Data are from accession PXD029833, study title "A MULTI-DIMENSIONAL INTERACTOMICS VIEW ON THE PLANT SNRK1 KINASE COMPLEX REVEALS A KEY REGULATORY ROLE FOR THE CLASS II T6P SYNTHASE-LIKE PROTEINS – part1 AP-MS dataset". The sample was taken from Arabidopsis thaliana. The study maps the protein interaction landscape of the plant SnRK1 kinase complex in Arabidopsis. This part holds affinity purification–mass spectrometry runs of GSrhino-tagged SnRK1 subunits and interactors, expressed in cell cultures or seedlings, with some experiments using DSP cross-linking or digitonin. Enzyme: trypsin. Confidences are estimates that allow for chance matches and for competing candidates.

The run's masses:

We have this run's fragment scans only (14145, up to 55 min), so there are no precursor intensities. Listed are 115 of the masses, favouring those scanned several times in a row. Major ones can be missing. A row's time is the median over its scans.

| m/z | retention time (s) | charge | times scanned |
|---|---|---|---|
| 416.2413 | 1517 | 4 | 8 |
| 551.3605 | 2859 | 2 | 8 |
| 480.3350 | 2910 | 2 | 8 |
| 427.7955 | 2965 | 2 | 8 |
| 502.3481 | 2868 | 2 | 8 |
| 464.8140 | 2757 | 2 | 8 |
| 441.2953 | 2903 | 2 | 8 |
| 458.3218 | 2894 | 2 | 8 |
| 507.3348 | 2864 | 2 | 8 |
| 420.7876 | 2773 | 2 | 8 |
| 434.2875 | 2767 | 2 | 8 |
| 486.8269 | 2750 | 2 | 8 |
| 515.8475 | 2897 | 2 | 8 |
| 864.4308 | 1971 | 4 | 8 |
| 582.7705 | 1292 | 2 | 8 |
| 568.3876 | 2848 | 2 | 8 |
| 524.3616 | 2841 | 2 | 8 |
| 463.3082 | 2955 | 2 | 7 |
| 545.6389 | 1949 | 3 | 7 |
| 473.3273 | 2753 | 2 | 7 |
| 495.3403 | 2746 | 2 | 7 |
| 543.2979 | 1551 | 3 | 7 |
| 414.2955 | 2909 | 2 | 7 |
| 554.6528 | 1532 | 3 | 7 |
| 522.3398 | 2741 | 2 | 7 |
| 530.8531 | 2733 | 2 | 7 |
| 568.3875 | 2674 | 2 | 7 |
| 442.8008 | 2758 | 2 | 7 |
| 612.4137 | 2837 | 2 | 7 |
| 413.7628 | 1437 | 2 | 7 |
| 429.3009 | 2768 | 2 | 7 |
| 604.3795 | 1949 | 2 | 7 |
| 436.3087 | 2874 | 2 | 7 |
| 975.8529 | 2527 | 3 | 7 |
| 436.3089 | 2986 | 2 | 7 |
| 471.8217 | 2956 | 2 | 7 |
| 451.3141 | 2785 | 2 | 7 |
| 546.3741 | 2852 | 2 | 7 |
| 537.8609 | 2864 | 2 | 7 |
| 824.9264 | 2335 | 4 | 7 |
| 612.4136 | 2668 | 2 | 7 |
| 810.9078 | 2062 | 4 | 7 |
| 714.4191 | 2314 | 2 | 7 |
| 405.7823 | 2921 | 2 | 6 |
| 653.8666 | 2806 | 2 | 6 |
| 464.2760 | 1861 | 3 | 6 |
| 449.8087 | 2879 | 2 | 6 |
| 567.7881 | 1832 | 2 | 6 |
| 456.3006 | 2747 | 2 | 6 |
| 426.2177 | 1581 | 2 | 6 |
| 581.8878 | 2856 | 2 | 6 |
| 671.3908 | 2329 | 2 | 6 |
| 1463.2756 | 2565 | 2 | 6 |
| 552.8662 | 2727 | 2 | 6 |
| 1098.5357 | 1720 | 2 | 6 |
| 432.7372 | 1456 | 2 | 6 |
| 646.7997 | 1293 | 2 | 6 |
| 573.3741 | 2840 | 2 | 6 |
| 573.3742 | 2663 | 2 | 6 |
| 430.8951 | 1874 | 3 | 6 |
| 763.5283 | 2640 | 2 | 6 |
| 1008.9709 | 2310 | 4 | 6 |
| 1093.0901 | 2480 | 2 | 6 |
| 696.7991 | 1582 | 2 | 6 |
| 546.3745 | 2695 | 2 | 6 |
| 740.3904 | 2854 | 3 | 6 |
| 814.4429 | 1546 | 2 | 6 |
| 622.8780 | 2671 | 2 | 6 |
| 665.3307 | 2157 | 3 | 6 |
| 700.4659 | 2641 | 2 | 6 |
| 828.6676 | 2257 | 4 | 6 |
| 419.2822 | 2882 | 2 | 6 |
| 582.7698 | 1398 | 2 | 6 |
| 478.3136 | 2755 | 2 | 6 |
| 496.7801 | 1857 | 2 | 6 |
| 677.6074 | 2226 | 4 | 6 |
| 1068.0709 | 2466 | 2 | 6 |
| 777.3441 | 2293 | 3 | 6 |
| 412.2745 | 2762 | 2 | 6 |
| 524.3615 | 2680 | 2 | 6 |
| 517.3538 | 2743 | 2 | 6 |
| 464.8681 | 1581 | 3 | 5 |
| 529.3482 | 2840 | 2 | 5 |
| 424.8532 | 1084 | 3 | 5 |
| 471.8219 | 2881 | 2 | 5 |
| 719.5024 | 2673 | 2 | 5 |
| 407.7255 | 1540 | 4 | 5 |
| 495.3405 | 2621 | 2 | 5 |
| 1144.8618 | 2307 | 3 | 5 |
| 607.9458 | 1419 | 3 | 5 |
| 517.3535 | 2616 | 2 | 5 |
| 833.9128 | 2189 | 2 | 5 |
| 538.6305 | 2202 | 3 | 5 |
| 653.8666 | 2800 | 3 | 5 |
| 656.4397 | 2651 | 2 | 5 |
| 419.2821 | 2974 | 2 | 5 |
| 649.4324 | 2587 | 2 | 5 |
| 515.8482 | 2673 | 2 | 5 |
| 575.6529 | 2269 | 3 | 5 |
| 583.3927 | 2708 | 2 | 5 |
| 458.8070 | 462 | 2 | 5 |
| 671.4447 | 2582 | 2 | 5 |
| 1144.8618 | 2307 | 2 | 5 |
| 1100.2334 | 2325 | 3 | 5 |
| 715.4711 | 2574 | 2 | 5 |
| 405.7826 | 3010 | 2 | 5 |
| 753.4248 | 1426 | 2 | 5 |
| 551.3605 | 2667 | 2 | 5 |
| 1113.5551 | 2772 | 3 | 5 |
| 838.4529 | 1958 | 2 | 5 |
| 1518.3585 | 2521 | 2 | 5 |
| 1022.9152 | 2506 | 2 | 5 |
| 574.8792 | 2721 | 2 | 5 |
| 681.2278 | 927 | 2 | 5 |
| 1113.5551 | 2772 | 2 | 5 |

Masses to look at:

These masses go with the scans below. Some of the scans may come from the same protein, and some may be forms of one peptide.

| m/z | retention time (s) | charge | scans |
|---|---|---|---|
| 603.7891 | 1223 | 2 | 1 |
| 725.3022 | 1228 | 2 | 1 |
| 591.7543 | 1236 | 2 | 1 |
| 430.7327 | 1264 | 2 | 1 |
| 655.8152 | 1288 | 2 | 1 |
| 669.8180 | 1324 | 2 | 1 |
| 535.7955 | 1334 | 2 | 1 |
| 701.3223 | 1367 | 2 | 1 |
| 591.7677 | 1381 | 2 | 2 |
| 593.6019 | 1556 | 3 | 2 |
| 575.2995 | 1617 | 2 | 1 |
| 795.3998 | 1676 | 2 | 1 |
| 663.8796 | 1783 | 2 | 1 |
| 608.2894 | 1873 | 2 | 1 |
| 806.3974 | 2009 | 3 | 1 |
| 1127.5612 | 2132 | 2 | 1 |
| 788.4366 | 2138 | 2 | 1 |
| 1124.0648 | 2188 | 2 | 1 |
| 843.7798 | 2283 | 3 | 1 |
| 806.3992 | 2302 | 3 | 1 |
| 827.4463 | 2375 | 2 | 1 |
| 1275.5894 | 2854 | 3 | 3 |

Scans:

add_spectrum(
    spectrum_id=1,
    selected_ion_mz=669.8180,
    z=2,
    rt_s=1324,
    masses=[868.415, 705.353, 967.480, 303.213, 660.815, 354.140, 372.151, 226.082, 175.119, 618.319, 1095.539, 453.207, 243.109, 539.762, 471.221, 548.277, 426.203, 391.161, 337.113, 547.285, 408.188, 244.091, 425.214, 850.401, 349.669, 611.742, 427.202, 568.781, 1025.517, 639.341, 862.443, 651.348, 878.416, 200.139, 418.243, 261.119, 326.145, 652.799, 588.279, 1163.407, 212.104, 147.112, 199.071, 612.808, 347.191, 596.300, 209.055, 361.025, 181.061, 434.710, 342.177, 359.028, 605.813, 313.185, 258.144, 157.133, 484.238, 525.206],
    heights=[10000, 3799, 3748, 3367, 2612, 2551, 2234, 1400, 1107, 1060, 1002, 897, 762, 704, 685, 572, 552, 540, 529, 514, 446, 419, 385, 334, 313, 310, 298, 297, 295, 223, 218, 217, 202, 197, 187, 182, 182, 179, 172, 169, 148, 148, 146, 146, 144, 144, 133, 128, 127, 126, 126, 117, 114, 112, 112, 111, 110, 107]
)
Fragment annotation: 175.119 (y1 +R) | 303.213 (y2 +K) | 418.243 (y3 +D) | 547.285 (y4 +E) | 618.319 (y5 +A) | 705.353 (y6 +S) | 868.415 (y7 +Y) | 434.710 (y7^2) | 967.480 (y8 +V) | 484.238 (y8^2) | 1095.539 (y9 +Q) | 548.277 (y9^2) | 244.091 (b2 +EN) | 372.151 (b3 +Q) | 471.221 (b4 +V) | 850.401 (y7-18) | 426.203 (y7-17^2) | 539.762 (y9-17^2) | 226.082 (b2-18) | 354.140 (b3-18) | 453.207 (b4-18) | 660.815 (parent-18^2) | 243.109 (internal-NQ) | 342.177 (internal-NQV)
Best match: ENQVYSAEDKR 0.99

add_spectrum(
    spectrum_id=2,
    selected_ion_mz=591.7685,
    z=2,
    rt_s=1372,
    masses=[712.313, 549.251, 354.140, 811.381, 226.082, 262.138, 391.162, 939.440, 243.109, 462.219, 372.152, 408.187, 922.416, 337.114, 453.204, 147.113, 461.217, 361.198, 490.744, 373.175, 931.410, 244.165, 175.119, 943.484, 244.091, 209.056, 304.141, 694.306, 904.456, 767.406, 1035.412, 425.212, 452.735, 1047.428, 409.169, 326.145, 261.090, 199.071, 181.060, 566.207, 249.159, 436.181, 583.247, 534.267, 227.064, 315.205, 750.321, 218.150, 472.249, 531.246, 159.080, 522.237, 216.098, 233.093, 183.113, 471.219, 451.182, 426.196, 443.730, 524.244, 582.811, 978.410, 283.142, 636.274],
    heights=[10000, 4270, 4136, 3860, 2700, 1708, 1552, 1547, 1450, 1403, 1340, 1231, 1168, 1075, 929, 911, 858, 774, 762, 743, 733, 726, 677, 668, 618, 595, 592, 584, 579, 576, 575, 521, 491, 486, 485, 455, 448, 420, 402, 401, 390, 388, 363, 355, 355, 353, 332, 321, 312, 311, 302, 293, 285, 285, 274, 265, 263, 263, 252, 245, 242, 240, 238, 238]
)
Compared with scan 1, this peptide measures about 156.10 Da lighter. Recurring here: scan 1's b2, b3 and b4. Moved by the same mass: that scan's y2 to 147.113 (y1 here), y3 to 262.138 (y2 here), y5 to 462.219 (y4 here), y6 to 549.251 (y5 here), y7 to 712.313 (y6 here).
Fragment annotation: 147.113 (y1 +K) | 262.138 (y2 +D) | 462.219 (y4 +AE) | 549.251 (y5 +S) | 712.313 (y6 +Y) | 811.381 (y7 +V) | 939.440 (y8 +Q) | 244.091 (b2 +EN) | 372.152 (b3 +Q) | 471.219 (b4 +V) | 373.175 (y3-18) | 531.246 (y5-18) | 694.306 (y6-18) | 922.416 (y8-17) | 461.217 (y8-18^2) | 226.082 (b2-18) | 227.064 (b2-17) | 354.140 (b3-18) | 453.204 (b4-18) | 216.098 (a2) | 243.109 (internal-NQ) | 451.182 (internal-YSAE)
Best match: ENQVYSAEDK 0.99

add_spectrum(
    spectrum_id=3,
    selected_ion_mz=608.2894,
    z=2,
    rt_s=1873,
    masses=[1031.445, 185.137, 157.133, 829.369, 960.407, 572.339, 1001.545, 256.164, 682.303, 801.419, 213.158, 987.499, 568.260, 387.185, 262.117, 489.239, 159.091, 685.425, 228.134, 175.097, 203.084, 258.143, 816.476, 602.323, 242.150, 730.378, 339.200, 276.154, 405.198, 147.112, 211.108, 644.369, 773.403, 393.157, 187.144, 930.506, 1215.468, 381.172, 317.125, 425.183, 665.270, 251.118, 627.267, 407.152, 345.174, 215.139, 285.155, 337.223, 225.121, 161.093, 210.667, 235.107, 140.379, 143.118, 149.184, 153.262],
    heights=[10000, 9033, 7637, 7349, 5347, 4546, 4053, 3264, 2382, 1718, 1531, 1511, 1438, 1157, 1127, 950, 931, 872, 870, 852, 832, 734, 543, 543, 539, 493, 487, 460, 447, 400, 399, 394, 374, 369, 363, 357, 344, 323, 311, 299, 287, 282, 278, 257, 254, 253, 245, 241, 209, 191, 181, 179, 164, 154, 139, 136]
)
Fragment annotation: 147.112 (y1 +K) | 276.154 (y2 +E) | 405.198 (y3 +E) | 568.260 (y4 +Y) | 682.303 (y5 +N) | 829.369 (y6 +F) | 960.407 (y7 +M) | 1031.445 (y8 +A) | 256.164 (b3 +ALA) | 258.143 (y2-18) | 387.185 (y3-18) | 665.270 (y5-17) | 157.133 (a2) | 203.084 (internal-AM) | 262.117 (internal-FN) | 393.157 (internal-MFN) | 407.152 (internal-NYE) | 425.183 (internal-FNY)
Best match: ALAMFNYEEK 0.99

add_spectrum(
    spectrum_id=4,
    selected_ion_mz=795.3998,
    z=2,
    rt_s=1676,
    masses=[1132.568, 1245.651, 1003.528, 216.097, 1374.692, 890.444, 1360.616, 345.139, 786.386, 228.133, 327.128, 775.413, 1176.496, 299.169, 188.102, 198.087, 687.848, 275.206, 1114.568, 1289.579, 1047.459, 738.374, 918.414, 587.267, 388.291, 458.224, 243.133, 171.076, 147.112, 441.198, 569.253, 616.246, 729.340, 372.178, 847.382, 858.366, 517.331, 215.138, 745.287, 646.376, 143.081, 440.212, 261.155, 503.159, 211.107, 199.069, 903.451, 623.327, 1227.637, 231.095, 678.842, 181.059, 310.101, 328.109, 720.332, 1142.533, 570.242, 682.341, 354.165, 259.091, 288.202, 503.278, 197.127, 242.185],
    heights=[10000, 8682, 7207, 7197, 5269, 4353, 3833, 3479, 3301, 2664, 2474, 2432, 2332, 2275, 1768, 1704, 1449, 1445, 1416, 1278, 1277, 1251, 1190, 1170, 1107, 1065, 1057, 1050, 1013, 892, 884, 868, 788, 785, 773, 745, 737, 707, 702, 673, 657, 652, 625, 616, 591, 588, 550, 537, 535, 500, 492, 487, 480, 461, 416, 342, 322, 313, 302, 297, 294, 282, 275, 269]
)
Fragment annotation: 147.112 (y1 +K) | 275.206 (y2 +K) | 388.291 (y3 +L) | 517.331 (y4 +E) | 646.376 (y5 +E) | 775.413 (y6 +E) | 890.444 (y7 +D) | 1003.528 (y8 +L) | 1132.568 (y9 +E) | 1245.651 (y10 +L) | 623.327 (y10^2) | 1374.692 (y11 +E) | 687.848 (y11^2) | 738.374 (y12^2 +T) | 216.097 (b2 +NT) | 345.139 (b3 +E) | 458.224 (b4 +L) | 587.267 (b5 +E) | 1114.568 (y9-18) | 1227.637 (y10-18) | 678.842 (y11-18^2) | 198.087 (b2-18) | 199.069 (b2-17) | 327.128 (b3-18) | 328.109 (b3-17) | 440.212 (b4-18) | 441.198 (b4-17) | 569.253 (b5-18) | 570.242 (b5-17) | 682.341 (b6-18) | 188.102 (a2) | 786.386 (parent-18^2) | 215.138 (internal-EL-28) | 231.095 (internal-TE) | 242.185 (internal-LK) | 243.133 (internal-EL) | 259.091 (internal-EE) | 354.165 (internal-ELE-18) | 372.178 (internal-ELE) | 503.159 (internal-DEEE)
Best match: NTELELDEEELKK 0.99

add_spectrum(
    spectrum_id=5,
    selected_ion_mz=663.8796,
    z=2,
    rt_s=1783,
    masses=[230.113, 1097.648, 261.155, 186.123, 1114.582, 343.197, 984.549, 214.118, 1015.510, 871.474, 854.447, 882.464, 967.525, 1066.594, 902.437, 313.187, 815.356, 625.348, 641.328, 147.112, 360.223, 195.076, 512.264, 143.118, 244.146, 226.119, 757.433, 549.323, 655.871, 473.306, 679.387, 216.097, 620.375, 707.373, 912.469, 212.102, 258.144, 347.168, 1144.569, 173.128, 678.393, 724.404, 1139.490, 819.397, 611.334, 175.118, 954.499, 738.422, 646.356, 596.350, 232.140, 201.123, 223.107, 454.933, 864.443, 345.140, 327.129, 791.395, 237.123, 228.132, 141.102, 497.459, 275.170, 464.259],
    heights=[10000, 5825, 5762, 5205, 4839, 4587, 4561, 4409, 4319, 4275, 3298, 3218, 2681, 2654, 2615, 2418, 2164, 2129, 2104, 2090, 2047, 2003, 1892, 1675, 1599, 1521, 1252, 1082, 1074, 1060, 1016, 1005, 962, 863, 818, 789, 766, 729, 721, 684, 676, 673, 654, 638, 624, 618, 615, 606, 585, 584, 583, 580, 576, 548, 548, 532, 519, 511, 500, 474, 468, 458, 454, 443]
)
Fragment annotation: 147.112 (y1 +K) | 261.155 (y2 +N) | 360.223 (y3 +V) | 473.306 (y4 +L) | 620.375 (y5 +F) | 757.433 (y6 +H) | 871.474 (y7 +N) | 984.549 (y8 +I) | 1097.648 (y9 +L) | 549.323 (y9^2) | 230.113 (b2 +TQ) | 343.197 (b3 +L) | 707.373 (b6 +INH) | 854.447 (b7 +F) | 967.525 (b8 +L) | 1066.594 (b9 +V) | 212.102 (b2-18) | 679.387 (a6) | 186.123 (internal-VN-28) | 214.118 (internal-VN) | 228.132 (internal-IN)
Best match: TQLINHFLVNK 0.99

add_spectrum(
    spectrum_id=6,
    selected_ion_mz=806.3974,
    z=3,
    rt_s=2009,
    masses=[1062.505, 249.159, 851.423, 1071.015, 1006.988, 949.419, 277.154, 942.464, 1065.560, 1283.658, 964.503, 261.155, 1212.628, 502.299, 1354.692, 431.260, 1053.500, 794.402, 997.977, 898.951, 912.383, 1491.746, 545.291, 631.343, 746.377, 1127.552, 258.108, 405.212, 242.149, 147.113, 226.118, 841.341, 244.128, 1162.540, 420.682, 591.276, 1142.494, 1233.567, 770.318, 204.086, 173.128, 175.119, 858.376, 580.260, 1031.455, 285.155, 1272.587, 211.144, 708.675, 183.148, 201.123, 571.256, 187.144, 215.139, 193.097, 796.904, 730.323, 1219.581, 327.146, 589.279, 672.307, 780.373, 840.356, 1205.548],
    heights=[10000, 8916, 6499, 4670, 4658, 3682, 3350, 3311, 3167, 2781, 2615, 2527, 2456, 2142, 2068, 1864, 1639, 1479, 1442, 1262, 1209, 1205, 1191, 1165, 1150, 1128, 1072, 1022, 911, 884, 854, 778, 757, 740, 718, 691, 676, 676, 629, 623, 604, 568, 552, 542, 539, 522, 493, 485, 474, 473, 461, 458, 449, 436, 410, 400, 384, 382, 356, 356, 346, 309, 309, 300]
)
Fragment annotation: 147.113 (y1 +K) | 261.155 (y2 +N) | 431.260 (y4 +GI) | 502.299 (y5 +A) | 631.343 (y6 +E) | 794.402 (y7 +Y) | 851.423 (y8 +G) | 964.503 (y9 +L) | 1065.560 (y10 +T) | 1212.628 (y11 +F) | 1283.658 (y12 +A) | 1354.692 (y13 +A) | 1491.746 (y14 +H) | 746.377 (y14^2) | 796.904 (y15^2 +T) | 898.951 (y17^2 +GF) | 942.464 (y18^2 +S) | 1006.988 (y19^2 +E) | 1071.015 (y20^2 +Q) | 1127.552 (y21^2 +L) | 277.154 (b2 +YL) | 405.212 (b3 +Q) | 1205.548 (b11) | 244.128 (y2-17) | 997.977 (y19-18^2) | 1062.505 (y20-17^2) | 249.159 (a2) | 187.144 (internal-TL-28) | 215.139 (internal-TL) | 242.149 (internal-LQ) | 258.108 (internal-QE) | 285.155 (internal-GIN)
Best match: YLQESGFTHAAFTLGYEAGINK 0.99

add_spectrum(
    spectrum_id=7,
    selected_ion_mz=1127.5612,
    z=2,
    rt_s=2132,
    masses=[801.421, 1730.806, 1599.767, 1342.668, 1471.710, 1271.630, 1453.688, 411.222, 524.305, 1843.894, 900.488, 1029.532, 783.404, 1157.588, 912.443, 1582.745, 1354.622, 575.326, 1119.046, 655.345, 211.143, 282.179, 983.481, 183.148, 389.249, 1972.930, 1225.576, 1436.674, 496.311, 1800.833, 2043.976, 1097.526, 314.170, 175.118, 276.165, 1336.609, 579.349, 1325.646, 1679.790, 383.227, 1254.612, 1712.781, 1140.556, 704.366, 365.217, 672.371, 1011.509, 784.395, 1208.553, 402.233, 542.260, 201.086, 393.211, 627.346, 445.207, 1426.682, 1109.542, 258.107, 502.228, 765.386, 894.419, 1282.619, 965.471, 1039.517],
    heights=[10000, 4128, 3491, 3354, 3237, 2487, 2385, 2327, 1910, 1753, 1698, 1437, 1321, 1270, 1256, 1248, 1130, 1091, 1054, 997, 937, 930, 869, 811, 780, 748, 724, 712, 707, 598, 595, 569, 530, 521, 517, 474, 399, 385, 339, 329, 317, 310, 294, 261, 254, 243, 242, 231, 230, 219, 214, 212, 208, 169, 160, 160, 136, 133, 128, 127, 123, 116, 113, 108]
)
Fragment annotation: 175.118 (y1 +R) | 276.165 (y2 +T) | 389.249 (y3 +L) | 575.326 (y4 +W) | 704.366 (y5 +E) | 801.421 (y6 +P) | 900.488 (y7 +V) | 1029.532 (y8 +E) | 1157.588 (y9 +Q) | 1271.630 (y10 +N) | 1342.668 (y11 +A) | 1471.710 (y12 +E) | 1599.767 (y13 +Q) | 1730.806 (y14 +M) | 1843.894 (y15 +L) | 1972.930 (y16 +E) | 2043.976 (y17 +A) | 211.143 (b2 +PL) | 282.179 (b3 +A) | 411.222 (b4 +E) | 524.305 (b5 +L) | 655.345 (b6 +M) | 783.404 (b7 +Q) | 912.443 (b8 +E) | 983.481 (b9 +A) | 1097.526 (b10 +N) | 1225.576 (b11 +Q) | 1354.622 (b12 +E) | 1453.688 (b13 +V) | 1679.790 (b15 +PE) | 784.395 (y6-17) | 1140.556 (y9-17) | 1254.612 (y10-17) | 1325.646 (y11-17) | 1582.745 (y13-17) | 393.211 (b4-18) | 765.386 (b7-18) | 965.471 (b9-18) | 1208.553 (b11-17) | 1336.609 (b12-18) | 1436.674 (b13-17) | 183.148 (a2) | 383.227 (a4) | 496.311 (a5) | 627.346 (a6) | 1119.046 (parent-17^2) | 201.086 (internal-AE) | 258.107 (internal-QE) | 314.170 (internal-LAE) | 445.207 (internal-AELM) | 502.228 (internal-ELMQ)
Best match: PLAELMQEANQEVPEWLTR 0.99

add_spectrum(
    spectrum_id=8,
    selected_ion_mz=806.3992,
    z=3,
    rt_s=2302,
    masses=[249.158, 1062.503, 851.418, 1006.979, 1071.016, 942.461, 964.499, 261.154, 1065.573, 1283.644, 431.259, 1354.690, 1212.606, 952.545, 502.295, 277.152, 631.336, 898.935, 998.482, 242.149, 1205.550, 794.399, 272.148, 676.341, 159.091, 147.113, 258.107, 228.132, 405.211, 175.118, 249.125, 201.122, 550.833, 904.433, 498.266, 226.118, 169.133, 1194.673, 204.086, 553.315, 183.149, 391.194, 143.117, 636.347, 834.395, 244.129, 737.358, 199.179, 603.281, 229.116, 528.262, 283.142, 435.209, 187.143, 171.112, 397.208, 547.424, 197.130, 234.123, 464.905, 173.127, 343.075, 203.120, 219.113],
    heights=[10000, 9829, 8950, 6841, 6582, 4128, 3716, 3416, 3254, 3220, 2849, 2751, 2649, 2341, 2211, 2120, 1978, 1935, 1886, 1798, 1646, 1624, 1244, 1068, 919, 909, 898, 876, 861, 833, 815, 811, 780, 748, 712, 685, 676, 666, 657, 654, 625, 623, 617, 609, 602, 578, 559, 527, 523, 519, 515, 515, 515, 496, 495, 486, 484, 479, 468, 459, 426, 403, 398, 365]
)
The same precursor as scan 6, but 5 min later. Shared peaks include that scan's y8, y9, y11, y12, y13, y18^2, y19^2 and y20^2.
Fragment annotation: 147.113 (y1 +K) | 261.154 (y2 +N) | 431.259 (y4 +GI) | 502.295 (y5 +A) | 631.336 (y6 +E) | 794.399 (y7 +Y) | 851.418 (y8 +G) | 964.499 (y9 +L) | 1212.606 (y11 +FT) | 1283.644 (y12 +A) | 1354.690 (y13 +A) | 942.461 (y18^2) | 1006.979 (y19^2 +E) | 1071.016 (y20^2 +Q) | 277.152 (b2 +YL) | 405.211 (b3 +Q) | 1205.550 (b11) | 603.281 (b11^2) | 244.129 (y2-17) | 834.395 (y8-17) | 1062.503 (y20-17^2) | 249.158 (a2) | 143.117 (internal-LG-28) | 171.112 (internal-LG) | 219.113 (internal-AF) | 228.132 (internal-IN) | 242.149 (internal-LQ) | 258.107 (internal-QE) | 391.194 (internal-AAFT)
Best match: YLQESGFTHAAFTLGYEAGINK 0.99

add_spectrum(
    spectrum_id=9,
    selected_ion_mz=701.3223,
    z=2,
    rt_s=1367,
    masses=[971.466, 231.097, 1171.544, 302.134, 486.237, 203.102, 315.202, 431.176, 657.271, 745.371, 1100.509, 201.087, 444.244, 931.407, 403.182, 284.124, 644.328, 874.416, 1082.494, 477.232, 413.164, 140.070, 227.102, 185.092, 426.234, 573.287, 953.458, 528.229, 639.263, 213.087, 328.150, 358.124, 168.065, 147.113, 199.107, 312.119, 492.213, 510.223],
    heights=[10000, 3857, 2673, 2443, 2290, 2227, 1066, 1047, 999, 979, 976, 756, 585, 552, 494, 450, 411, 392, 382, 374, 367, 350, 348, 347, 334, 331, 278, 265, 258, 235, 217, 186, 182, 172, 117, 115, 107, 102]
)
Fragment annotation: 147.113 (y1 +K) | 315.202 (y3 +PA) | 444.244 (y4 +E) | 573.287 (y5 +E) | 644.328 (y6 +A) | 745.371 (y7 +T) | 874.416 (y8 +E) | 971.466 (y9 +P) | 486.237 (y9^2) | 1100.509 (y10 +E) | 1171.544 (y11 +A) | 231.097 (b2 +TE) | 302.134 (b3 +A) | 431.176 (b4 +E) | 528.229 (b5 +P) | 657.271 (b6 +E) | 426.234 (y4-18) | 953.458 (y9-18) | 477.232 (y9-18^2) | 1082.494 (y10-18) | 213.087 (b2-18) | 284.124 (b3-18) | 413.164 (b4-18) | 510.223 (b5-18) | 639.263 (b6-18) | 203.102 (a2) | 403.182 (a4) | 199.107 (internal-EP-28) | 201.087 (internal-EA) | 227.102 (internal-EP) | 328.150 (internal-PET)
Best match: TEAEPETAEEPAK 0.99

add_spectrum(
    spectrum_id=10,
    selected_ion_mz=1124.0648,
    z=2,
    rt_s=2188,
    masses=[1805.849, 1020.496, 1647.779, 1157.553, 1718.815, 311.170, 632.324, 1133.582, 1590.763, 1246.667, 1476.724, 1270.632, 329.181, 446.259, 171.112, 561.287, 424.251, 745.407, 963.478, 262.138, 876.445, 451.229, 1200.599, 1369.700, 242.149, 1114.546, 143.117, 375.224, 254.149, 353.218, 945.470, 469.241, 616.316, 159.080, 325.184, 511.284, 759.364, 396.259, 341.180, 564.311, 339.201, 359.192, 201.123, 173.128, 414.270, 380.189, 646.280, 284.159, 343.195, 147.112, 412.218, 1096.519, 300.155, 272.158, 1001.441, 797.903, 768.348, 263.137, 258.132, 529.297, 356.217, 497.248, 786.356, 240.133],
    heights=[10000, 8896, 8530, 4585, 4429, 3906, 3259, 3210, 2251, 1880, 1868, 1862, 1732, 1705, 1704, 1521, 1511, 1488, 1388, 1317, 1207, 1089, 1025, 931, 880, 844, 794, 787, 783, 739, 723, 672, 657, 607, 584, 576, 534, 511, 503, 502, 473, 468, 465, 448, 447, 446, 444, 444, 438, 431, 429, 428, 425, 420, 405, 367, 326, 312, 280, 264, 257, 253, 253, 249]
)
Fragment annotation: 147.112 (y1 +K) | 262.138 (y2 +D) | 375.224 (y3 +I) | 446.259 (y4 +A) | 561.287 (y5 +D) | 632.324 (y6 +A) | 745.407 (y7 +I) | 876.445 (y8 +M) | 963.478 (y9 +S) | 1020.496 (y10 +G) | 1133.582 (y11 +I) | 1246.667 (y12 +L) | 1476.724 (y14 +DD) | 1590.763 (y15 +N) | 1647.779 (y16 +G) | 1718.815 (y17 +A) | 1805.849 (y18 +S) | 171.112 (b2 +AV) | 242.149 (b3 +A) | 329.181 (b4 +S) | 529.297 (b6 +IS) | 1001.441 (b11) | 945.470 (y9-18) | 311.170 (b4-18) | 424.251 (b5-18) | 511.284 (b6-18) | 1096.519 (b12-18) | 143.117 (a2) | 173.128 (internal-SI-28) | 201.123 (internal-SI) | 254.149 (internal-ASI-18) | 272.158 (internal-ASI) | 300.155 (internal-IAD) | 359.192 (internal-ASIS)
Best match: AVASISAGNDDLIGSMIADAIDK 0.99

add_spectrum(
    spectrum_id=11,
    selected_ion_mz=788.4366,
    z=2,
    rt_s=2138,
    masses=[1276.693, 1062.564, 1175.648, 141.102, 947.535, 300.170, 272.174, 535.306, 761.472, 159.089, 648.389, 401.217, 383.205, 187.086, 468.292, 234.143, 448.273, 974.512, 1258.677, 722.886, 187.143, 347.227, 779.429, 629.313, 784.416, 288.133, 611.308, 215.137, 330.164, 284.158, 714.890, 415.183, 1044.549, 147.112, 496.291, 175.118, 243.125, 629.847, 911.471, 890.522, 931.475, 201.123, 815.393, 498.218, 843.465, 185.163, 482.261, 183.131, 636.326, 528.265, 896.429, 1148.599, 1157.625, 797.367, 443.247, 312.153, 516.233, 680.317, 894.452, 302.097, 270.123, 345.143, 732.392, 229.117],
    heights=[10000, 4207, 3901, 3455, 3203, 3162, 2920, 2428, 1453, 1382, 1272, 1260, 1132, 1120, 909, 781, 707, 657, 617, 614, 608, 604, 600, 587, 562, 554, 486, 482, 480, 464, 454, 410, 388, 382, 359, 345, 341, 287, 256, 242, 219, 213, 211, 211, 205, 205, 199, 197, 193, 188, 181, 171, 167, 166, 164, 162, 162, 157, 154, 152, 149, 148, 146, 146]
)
Fragment annotation: 147.112 (y1 +K) | 234.143 (y2 +S) | 347.227 (y3 +L) | 448.273 (y4 +T) | 535.306 (y5 +S) | 648.389 (y6 +I) | 761.472 (y7 +L) | 890.522 (y8 +E) | 947.535 (y9 +G) | 1062.564 (y10 +N(+0.98)) | 1175.648 (y11 +L) | 1276.693 (y12 +T) | 300.170 (b2 +IW) | 401.217 (b3 +T) | 815.393 (b7) | 1044.549 (y10-18) | 1258.677 (y12-18) | 629.847 (y12-18^2) | 722.886 (y13-18^2) | 383.205 (b3-18) | 496.291 (b4-18) | 272.174 (a2) | 779.429 (parent-18^2) | 187.143 (internal-TL-28) | 201.123 (internal-IS) | 215.137 (internal-TL) | 229.117 (internal-LN(+0.98)) | 270.123 (internal-WT-18) | 288.133 (internal-WT) | 302.097 (internal-N(+0.98)GE) | 312.153 (internal-TLN(+0.98)-18) | 330.164 (internal-TLN(+0.98)) | 415.183 (internal-LN(+0.98)GE) | 443.247 (internal-ELIS)
Best match: IWTLN(+0.98)GELISTLSK 0.99

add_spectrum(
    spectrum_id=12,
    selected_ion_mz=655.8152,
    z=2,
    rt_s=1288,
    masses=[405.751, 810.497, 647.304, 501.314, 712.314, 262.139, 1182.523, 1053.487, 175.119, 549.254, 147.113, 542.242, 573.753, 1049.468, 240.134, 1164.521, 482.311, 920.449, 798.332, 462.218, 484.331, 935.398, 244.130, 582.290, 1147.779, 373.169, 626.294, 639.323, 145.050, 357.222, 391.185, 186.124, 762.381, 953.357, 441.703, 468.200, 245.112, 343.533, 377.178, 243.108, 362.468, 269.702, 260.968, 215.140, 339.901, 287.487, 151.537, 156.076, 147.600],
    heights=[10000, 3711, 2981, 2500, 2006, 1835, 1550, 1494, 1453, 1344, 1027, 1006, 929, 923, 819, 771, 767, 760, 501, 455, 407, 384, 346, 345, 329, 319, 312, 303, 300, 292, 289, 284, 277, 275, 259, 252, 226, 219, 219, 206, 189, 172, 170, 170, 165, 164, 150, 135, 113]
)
Against scan 2, this peptide measures about 128.09 Da heavier. Recurring here: that scan's y1, y2, y4, y5 and y6.
Fragment annotation: 147.113 (y1 +K) | 262.139 (y2 +D) | 391.185 (y3 +E) | 462.218 (y4 +A) | 549.254 (y5 +S) | 712.314 (y6 +Y) | 1053.487 (y9 +NQV) | 1182.523 (y10 +E) | 762.381 (b6) | 920.449 (b8 +SA) | 1164.521 (b10 +ED) | 244.130 (y2-18) | 245.112 (y2-17) | 373.169 (y3-18) | 240.134 (b2-18) | 582.290 (b5-17) | 573.753 (b10-18^2) | 647.304 (parent-17^2) | 243.108 (internal-NQ)
Best match: KENQVYSAEDK 0.99

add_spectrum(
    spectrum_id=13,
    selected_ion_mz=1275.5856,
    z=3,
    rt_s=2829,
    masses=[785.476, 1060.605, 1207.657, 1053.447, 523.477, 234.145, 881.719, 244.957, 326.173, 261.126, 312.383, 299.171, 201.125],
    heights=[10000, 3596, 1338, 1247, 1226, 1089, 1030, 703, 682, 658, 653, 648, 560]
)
Fragment annotation: 234.145 (y2 +SK) | 785.476 (y7) | 1060.605 (y9 +FQ) | 1207.657 (y10 +F) | 299.171 (b3 +GLQ) | 1053.447 (b9) | 201.125 (internal-LS) | 326.173 (internal-PLD)
Best match: GLQYMEMEANLSNSEVDIDEDFSFFQPLDLISK 0.60

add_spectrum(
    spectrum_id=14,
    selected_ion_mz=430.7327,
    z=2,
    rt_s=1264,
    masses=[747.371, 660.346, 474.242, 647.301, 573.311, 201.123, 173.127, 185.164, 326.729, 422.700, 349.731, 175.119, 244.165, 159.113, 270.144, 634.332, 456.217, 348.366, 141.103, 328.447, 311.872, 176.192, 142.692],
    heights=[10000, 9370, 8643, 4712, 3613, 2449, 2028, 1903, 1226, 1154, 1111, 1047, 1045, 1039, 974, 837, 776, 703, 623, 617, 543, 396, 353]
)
Fragment annotation: 175.119 (y1 +R) | 474.242 (y4 +GNQ) | 573.311 (y5 +V) | 660.346 (y6 +S) | 747.371 (y7 +S) | 201.123 (b2 +LS) | 270.144 (b3-18) | 173.127 (a2)
Best match: LSSVGNQR 0.99

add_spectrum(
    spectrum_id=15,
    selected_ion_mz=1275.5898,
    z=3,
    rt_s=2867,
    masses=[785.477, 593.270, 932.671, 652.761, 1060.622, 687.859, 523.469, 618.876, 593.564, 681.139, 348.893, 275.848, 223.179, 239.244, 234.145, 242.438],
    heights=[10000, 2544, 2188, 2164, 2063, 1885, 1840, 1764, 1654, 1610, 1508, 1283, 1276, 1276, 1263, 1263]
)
Fragment annotation: 234.145 (y2 +SK) | 785.477 (y7) | 1060.622 (y9 +FQ) | 593.270 (b5)
Best match: GLQYMEMEANLSNSEVDIDEDFSFFQPLDLISK 0.60

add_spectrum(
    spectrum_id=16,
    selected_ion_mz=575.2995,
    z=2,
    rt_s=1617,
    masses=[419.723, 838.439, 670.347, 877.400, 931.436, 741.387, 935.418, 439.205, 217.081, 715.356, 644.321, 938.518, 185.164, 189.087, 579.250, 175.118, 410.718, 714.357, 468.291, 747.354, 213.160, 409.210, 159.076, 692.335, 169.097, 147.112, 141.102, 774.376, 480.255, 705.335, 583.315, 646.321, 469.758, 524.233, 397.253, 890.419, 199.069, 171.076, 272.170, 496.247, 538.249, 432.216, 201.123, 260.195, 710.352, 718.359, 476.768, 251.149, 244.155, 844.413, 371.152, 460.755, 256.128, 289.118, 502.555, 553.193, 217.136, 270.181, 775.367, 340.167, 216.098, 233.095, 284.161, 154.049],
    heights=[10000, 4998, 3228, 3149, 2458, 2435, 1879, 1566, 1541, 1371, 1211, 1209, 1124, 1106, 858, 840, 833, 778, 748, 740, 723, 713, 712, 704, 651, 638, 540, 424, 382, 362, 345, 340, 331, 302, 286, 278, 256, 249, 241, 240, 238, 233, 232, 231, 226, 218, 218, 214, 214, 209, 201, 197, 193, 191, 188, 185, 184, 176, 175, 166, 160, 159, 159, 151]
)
Fragment annotation: 175.118 (y1 +R) | 432.216 (y3 +QE) | 646.321 (y5 +VD) | 747.354 (y6 +T) | 935.418 (y8 +GM) | 213.160 (b2 +IV) | 270.181 (b3 +G) | 844.413 (b8) | 583.315 (b6-18) | 185.164 (a2)
Best match: IVGMTVDQER isolated at M+2 0.70

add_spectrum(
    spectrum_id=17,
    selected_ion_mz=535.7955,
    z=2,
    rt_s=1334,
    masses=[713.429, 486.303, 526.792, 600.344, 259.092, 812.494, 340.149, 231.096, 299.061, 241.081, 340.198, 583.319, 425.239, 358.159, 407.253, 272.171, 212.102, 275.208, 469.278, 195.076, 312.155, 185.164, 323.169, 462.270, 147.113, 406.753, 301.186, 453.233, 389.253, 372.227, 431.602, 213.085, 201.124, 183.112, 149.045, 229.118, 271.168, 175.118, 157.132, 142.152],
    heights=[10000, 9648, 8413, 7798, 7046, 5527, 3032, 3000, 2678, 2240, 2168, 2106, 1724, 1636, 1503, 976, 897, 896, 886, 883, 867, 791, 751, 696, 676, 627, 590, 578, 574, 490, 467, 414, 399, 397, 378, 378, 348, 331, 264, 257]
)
Fragment annotation: 147.113 (y1 +K) | 275.208 (y2 +K) | 389.253 (y3 +N) | 486.303 (y4 +P) | 600.344 (y5 +N) | 713.429 (y6 +L) | 812.494 (y7 +V) | 406.753 (y7^2) | 259.092 (b2 +EE) | 358.159 (b3 +V) | 372.227 (y3-17) | 469.278 (y4-17) | 583.319 (y5-17) | 462.270 (y8-18^2) | 241.081 (b2-18) | 340.149 (b3-18) | 453.233 (b4-18) | 231.096 (a2) | 526.792 (parent-18^2) | 201.124 (internal-EV-28) | 212.102 (internal-NP) | 229.118 (internal-EV) | 340.198 (internal-PNK)
Best match: EEVLNPNKK 0.99

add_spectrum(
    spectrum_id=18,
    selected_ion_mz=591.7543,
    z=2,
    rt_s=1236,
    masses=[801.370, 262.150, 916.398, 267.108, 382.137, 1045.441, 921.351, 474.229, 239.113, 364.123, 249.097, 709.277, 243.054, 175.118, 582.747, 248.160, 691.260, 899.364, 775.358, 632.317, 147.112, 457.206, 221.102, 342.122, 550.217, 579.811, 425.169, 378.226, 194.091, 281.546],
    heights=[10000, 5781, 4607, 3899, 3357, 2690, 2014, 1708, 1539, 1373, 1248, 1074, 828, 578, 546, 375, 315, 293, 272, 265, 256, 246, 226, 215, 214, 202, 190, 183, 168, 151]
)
Fragment annotation: 175.118 (y1 +R) | 262.150 (y2 +S) | 474.229 (y4 +PD) | 801.370 (y7 +PTE) | 916.398 (y8 +D) | 1045.441 (y9 +E) | 267.108 (b2 +HE) | 382.137 (b3 +D) | 709.277 (b6 +PTE) | 921.351 (b8 +PD) | 457.206 (y4-17) | 899.364 (y8-17) | 249.097 (b2-18) | 364.123 (b3-18) | 691.260 (b6-18) | 239.113 (a2) | 582.747 (parent-18^2)
Best match: HEDPTEPDSR 0.99

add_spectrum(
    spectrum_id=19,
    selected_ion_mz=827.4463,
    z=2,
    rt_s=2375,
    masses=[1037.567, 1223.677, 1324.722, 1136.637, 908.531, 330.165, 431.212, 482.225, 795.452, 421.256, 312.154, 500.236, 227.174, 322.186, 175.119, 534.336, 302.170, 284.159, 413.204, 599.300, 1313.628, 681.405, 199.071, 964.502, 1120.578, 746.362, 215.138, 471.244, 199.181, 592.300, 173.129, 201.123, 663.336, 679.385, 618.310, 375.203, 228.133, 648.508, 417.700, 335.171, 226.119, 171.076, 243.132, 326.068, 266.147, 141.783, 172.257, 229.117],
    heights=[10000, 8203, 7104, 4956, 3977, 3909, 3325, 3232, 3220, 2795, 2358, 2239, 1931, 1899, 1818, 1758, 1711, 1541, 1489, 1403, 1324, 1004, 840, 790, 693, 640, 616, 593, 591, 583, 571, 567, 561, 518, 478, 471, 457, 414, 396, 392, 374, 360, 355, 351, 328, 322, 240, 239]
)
Fragment annotation: 175.119 (y1 +R) | 322.186 (y2 +F) | 421.256 (y3 +V) | 534.336 (y4 +L) | 681.405 (y5 +F) | 795.452 (y6 +N) | 908.531 (y7 +L) | 1037.567 (y8 +E) | 1136.637 (y9 +V) | 1223.677 (y10 +S) | 1324.722 (y11 +T) | 330.165 (b3 +(+42.01)-SSL) | 431.212 (b4 +T) | 746.362 (b7 +SVE) | 199.071 (b2-18) | 312.154 (b3-18) | 413.204 (b4-18) | 500.236 (b5-18) | 599.300 (b6-18) | 302.170 (a3) | 173.129 (internal-SL-28) | 201.123 (internal-SL) | 215.138 (internal-LT) | 228.133 (internal-LN) | 229.117 (internal-VE) | 243.132 (internal-EL) | 375.203 (internal-LNF)
Best match: (+42.01)-SSLTSVELNFLVFR 0.99

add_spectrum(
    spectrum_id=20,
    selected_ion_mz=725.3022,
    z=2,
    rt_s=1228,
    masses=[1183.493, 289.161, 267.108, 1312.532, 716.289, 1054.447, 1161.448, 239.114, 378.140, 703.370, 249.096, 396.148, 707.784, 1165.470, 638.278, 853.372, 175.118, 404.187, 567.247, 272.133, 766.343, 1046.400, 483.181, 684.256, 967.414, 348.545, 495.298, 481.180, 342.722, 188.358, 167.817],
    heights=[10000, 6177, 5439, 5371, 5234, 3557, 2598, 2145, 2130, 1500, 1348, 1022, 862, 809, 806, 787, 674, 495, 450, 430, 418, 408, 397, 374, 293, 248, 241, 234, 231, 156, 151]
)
Fragment annotation: 175.118 (y1 +R) | 289.161 (y2 +N) | 404.187 (y3 +D) | 567.247 (y4 +Y) | 638.278 (y5 +A) | 766.343 (y6 +Q) | 853.372 (y7 +S) | 967.414 (y8 +N) | 1054.447 (y9 +S) | 1183.493 (y10 +E) | 1312.532 (y11 +E) | 267.108 (b2 +HE) | 396.148 (b3 +E) | 483.181 (b4 +S) | 684.256 (b6 +NS) | 1046.400 (b9 +QAY) | 1161.448 (b10 +D) | 272.133 (y2-17) | 1165.470 (y10-18) | 249.096 (b2-18) | 378.140 (b3-18) | 239.114 (a2) | 716.289 (parent-18^2)
Best match: HEESNSQAYDNR 0.99

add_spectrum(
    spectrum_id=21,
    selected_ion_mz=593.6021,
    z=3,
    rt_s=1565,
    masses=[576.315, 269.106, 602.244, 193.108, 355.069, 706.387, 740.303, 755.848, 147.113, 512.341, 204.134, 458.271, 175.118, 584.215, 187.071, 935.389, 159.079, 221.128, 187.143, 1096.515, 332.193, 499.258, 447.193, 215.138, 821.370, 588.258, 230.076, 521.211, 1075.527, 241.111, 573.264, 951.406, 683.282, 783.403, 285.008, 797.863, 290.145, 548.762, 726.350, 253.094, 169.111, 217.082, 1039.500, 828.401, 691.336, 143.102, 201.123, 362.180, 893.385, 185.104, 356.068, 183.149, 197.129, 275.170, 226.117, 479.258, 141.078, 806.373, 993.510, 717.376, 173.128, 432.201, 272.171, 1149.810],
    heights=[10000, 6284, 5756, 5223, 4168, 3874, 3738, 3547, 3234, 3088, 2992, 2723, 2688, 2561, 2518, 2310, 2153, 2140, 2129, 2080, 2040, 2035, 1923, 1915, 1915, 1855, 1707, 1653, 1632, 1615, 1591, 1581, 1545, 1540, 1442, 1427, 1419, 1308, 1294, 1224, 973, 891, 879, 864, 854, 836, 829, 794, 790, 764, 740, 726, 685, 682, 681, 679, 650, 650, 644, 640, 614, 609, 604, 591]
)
Fragment annotation: 147.113 (y1 +K) | 204.134 (y2 +G) | 275.170 (y3 +A) | 332.193 (y4 +G) | 479.258 (y5 +F) | 576.315 (y6 +P) | 691.336 (y7 +D) | 828.401 (y8 +H) | 1039.500 (y10 +PN) | 1096.515 (y11 +G) | 548.762 (y11^2) | 755.848 (y15^2) | 821.370 (y16^2 +M) | 269.106 (b2 +HM) | 584.215 (b5 +GEE) | 683.282 (b6 +V) | 740.303 (b7 +G) | 951.406 (b9 +PN) | 602.244 (b11^2 +HD) | 241.111 (a2) | 187.071 (internal-GE) | 253.094 (internal-HD)
Best match: HMGEEVGPNHDPFGAGK 0.99

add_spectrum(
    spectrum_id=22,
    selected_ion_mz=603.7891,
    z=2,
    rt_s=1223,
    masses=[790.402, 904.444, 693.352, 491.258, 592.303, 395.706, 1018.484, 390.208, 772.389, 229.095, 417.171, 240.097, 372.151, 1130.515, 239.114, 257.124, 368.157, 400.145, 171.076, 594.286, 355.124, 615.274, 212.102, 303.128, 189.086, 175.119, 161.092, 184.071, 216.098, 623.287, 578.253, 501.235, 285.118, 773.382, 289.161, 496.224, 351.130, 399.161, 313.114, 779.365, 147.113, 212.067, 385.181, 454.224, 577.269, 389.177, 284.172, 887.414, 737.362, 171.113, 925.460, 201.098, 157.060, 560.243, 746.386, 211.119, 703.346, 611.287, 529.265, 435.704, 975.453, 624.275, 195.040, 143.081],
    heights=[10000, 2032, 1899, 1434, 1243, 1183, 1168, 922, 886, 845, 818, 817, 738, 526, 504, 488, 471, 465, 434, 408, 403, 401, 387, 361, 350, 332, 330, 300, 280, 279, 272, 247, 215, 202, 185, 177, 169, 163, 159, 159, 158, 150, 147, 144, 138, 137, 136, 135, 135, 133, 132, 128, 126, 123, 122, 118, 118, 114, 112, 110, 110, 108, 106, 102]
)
Fragment annotation: 175.119 (y1 +R) | 289.161 (y2 +N) | 390.208 (y3 +T) | 491.258 (y4 +T) | 592.303 (y5 +T) | 693.352 (y6 +T) | 790.402 (y7 +P) | 395.706 (y7^2) | 904.444 (y8 +N) | 1018.484 (y9 +N) | 189.086 (b2 +ST) | 303.128 (b3 +N) | 417.171 (b4 +N) | 615.274 (b6 +PT) | 772.389 (y7-18) | 773.382 (y7-17) | 887.414 (y8-17) | 501.235 (y9-17^2) | 171.076 (b2-18) | 285.118 (b3-18) | 399.161 (b4-18) | 400.145 (b4-17) | 161.092 (a2) | 389.177 (a4) | 212.102 (internal-NP) | 216.098 (internal-TN)
Best match: STNNPTTTTNR 0.99

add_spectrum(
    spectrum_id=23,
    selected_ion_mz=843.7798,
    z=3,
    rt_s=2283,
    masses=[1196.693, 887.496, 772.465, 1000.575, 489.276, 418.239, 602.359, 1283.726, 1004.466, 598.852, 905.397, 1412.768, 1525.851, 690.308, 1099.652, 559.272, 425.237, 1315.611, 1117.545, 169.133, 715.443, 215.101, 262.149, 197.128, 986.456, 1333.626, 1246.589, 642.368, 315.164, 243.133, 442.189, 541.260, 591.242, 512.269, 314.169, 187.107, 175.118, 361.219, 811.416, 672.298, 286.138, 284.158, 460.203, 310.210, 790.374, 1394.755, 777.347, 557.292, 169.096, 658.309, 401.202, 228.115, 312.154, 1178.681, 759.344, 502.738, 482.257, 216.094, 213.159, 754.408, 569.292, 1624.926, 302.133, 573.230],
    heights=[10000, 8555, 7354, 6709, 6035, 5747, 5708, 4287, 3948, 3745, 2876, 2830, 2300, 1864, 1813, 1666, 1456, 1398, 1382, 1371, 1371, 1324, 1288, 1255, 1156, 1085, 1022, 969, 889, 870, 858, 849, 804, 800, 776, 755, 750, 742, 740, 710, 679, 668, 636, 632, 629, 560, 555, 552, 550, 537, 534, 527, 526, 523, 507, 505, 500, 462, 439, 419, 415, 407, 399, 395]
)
Fragment annotation: 175.118 (y1 +R) | 262.149 (y2 +S) | 361.219 (y3 +V) | 418.239 (y4 +G) | 489.276 (y5 +A) | 602.359 (y6 +L) | 715.443 (y7 +L) | 772.465 (y8 +G) | 887.496 (y9 +D) | 1000.575 (y10 +L) | 1099.652 (y11 +V) | 1196.693 (y12 +P) | 598.852 (y12^2) | 1283.726 (y13 +S) | 642.368 (y13^2) | 1412.768 (y14 +E) | 1525.851 (y15 +L) | 1624.926 (y16 +V) | 215.101 (b2 +VD) | 314.169 (b3 +V) | 401.202 (b4 +S) | 559.272 (b6 +SA) | 690.308 (b7 +M) | 777.347 (b8 +S) | 905.397 (b9 +Q) | 1004.466 (b10 +V) | 1117.545 (b11 +L) | 1246.589 (b12 +E) | 1333.626 (b13 +S) | 1178.681 (y12-18) | 1394.755 (y14-18) | 541.260 (b6-18) | 672.298 (b7-18) | 986.456 (b10-18) | 1315.611 (b13-18) | 187.107 (a2) | 169.133 (internal-PV-28) | 197.128 (internal-PV) | 213.159 (internal-VL) | 243.133 (internal-LE) | 284.158 (internal-SPV) | 286.138 (internal-LDG) | 302.133 (internal-DVS) | 310.210 (internal-PVL) | 315.164 (internal-SQV) | 425.237 (internal-PVLD) | 482.257 (internal-PVLDG)
Best match: VDVSSAMSQVLESPVLDGLLAGVSR 0.99

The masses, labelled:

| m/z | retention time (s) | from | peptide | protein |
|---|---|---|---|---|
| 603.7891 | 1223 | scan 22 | STNNPTTTTNR | EMB2001 |
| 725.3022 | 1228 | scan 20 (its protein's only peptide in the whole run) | HEESNSQAYDNR | Uncharacterized protein (A0A654FD35) (rests on one peptide) |
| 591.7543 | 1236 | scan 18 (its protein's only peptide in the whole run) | HEDPTEPDSR | BIG5 (rests on one peptide) |
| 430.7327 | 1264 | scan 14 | LSSVGNQR | Ubiquitin-like domain-containing protein (Q9FH07) |
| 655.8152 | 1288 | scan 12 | KENQVYSAEDK | MAS2 |
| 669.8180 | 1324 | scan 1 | ENQVYSAEDKR | MAS2 |
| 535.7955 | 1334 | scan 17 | EEVLNPNKK | At2g46230/T3F17.12 (O82346) |
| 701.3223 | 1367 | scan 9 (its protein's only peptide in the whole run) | TEAEPETAEEPAK | NOP5-1 (rests on one peptide) |
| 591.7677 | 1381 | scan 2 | ENQVYSAEDK | MAS2 |
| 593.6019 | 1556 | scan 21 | HMGEEVGPNHDPFGAGK | MAS2 |
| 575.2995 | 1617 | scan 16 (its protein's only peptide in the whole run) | IVGMTVDQER isolated at M+2 (uncertain) | Uncharacterized protein (A0A654FD35), if the peptide is right (rests on one peptide) |
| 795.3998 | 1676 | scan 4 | NTELELDEEELKK | MAS2 |
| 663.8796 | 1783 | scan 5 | TQLINHFLVNK | EMB2001 |
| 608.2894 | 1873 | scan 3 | ALAMFNYEEK | MAS2 |
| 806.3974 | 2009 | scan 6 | YLQESGFTHAAFTLGYEAGINK | HOS15 |
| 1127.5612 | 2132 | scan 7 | PLAELMQEANQEVPEWLTR | RH37 |
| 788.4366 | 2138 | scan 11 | IWTLN(+0.98)GELISTLSK | HOS15 |
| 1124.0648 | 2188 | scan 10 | AVASISAGNDDLIGSMIADAIDK | CPN60A1 |
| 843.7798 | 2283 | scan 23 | VDVSSAMSQVLESPVLDGLLAGVSR | Ubiquitin-like domain-containing protein (Q9FH07) |
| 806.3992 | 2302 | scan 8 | YLQESGFTHAAFTLGYEAGINK | HOS15 |
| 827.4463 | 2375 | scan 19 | (+42.01)-SSLTSVELNFLVFR | HOS15 |
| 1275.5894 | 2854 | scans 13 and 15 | GLQYMEMEANLSNSEVDIDEDFSFFQPLDLISK (uncertain) | HOS15, if the peptide is right |

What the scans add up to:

- Scans 1, 2, 3, 4, 12 and 21: 6 peptides of AT4g02720/T10P11_1 (MAS2, Q8S9I4). These scans cover residues 252-264, 361-382 and 400-416 of its 422 residues.
- Scans 5 and 22: 2 peptides of GTP-binding protein At2g22870 (EMB2001, O81004). These scans cover residues 44-54 and 156-166 of its 300 residues.
- Scans 6, 8, 11 and 19: 3 peptides of WD40 repeat-containing protein HOS15 (HOS15, Q9FN19). These scans cover residues 2-37 and 350-363 of its 613 residues. Scans 13 and 15 may belong here too.
- Scans 14 and 23: 2 peptides of Ubiquitin-like domain-containing protein (Q9FH07). These scans cover residues 472-479 and 720-744 of its 902 residues.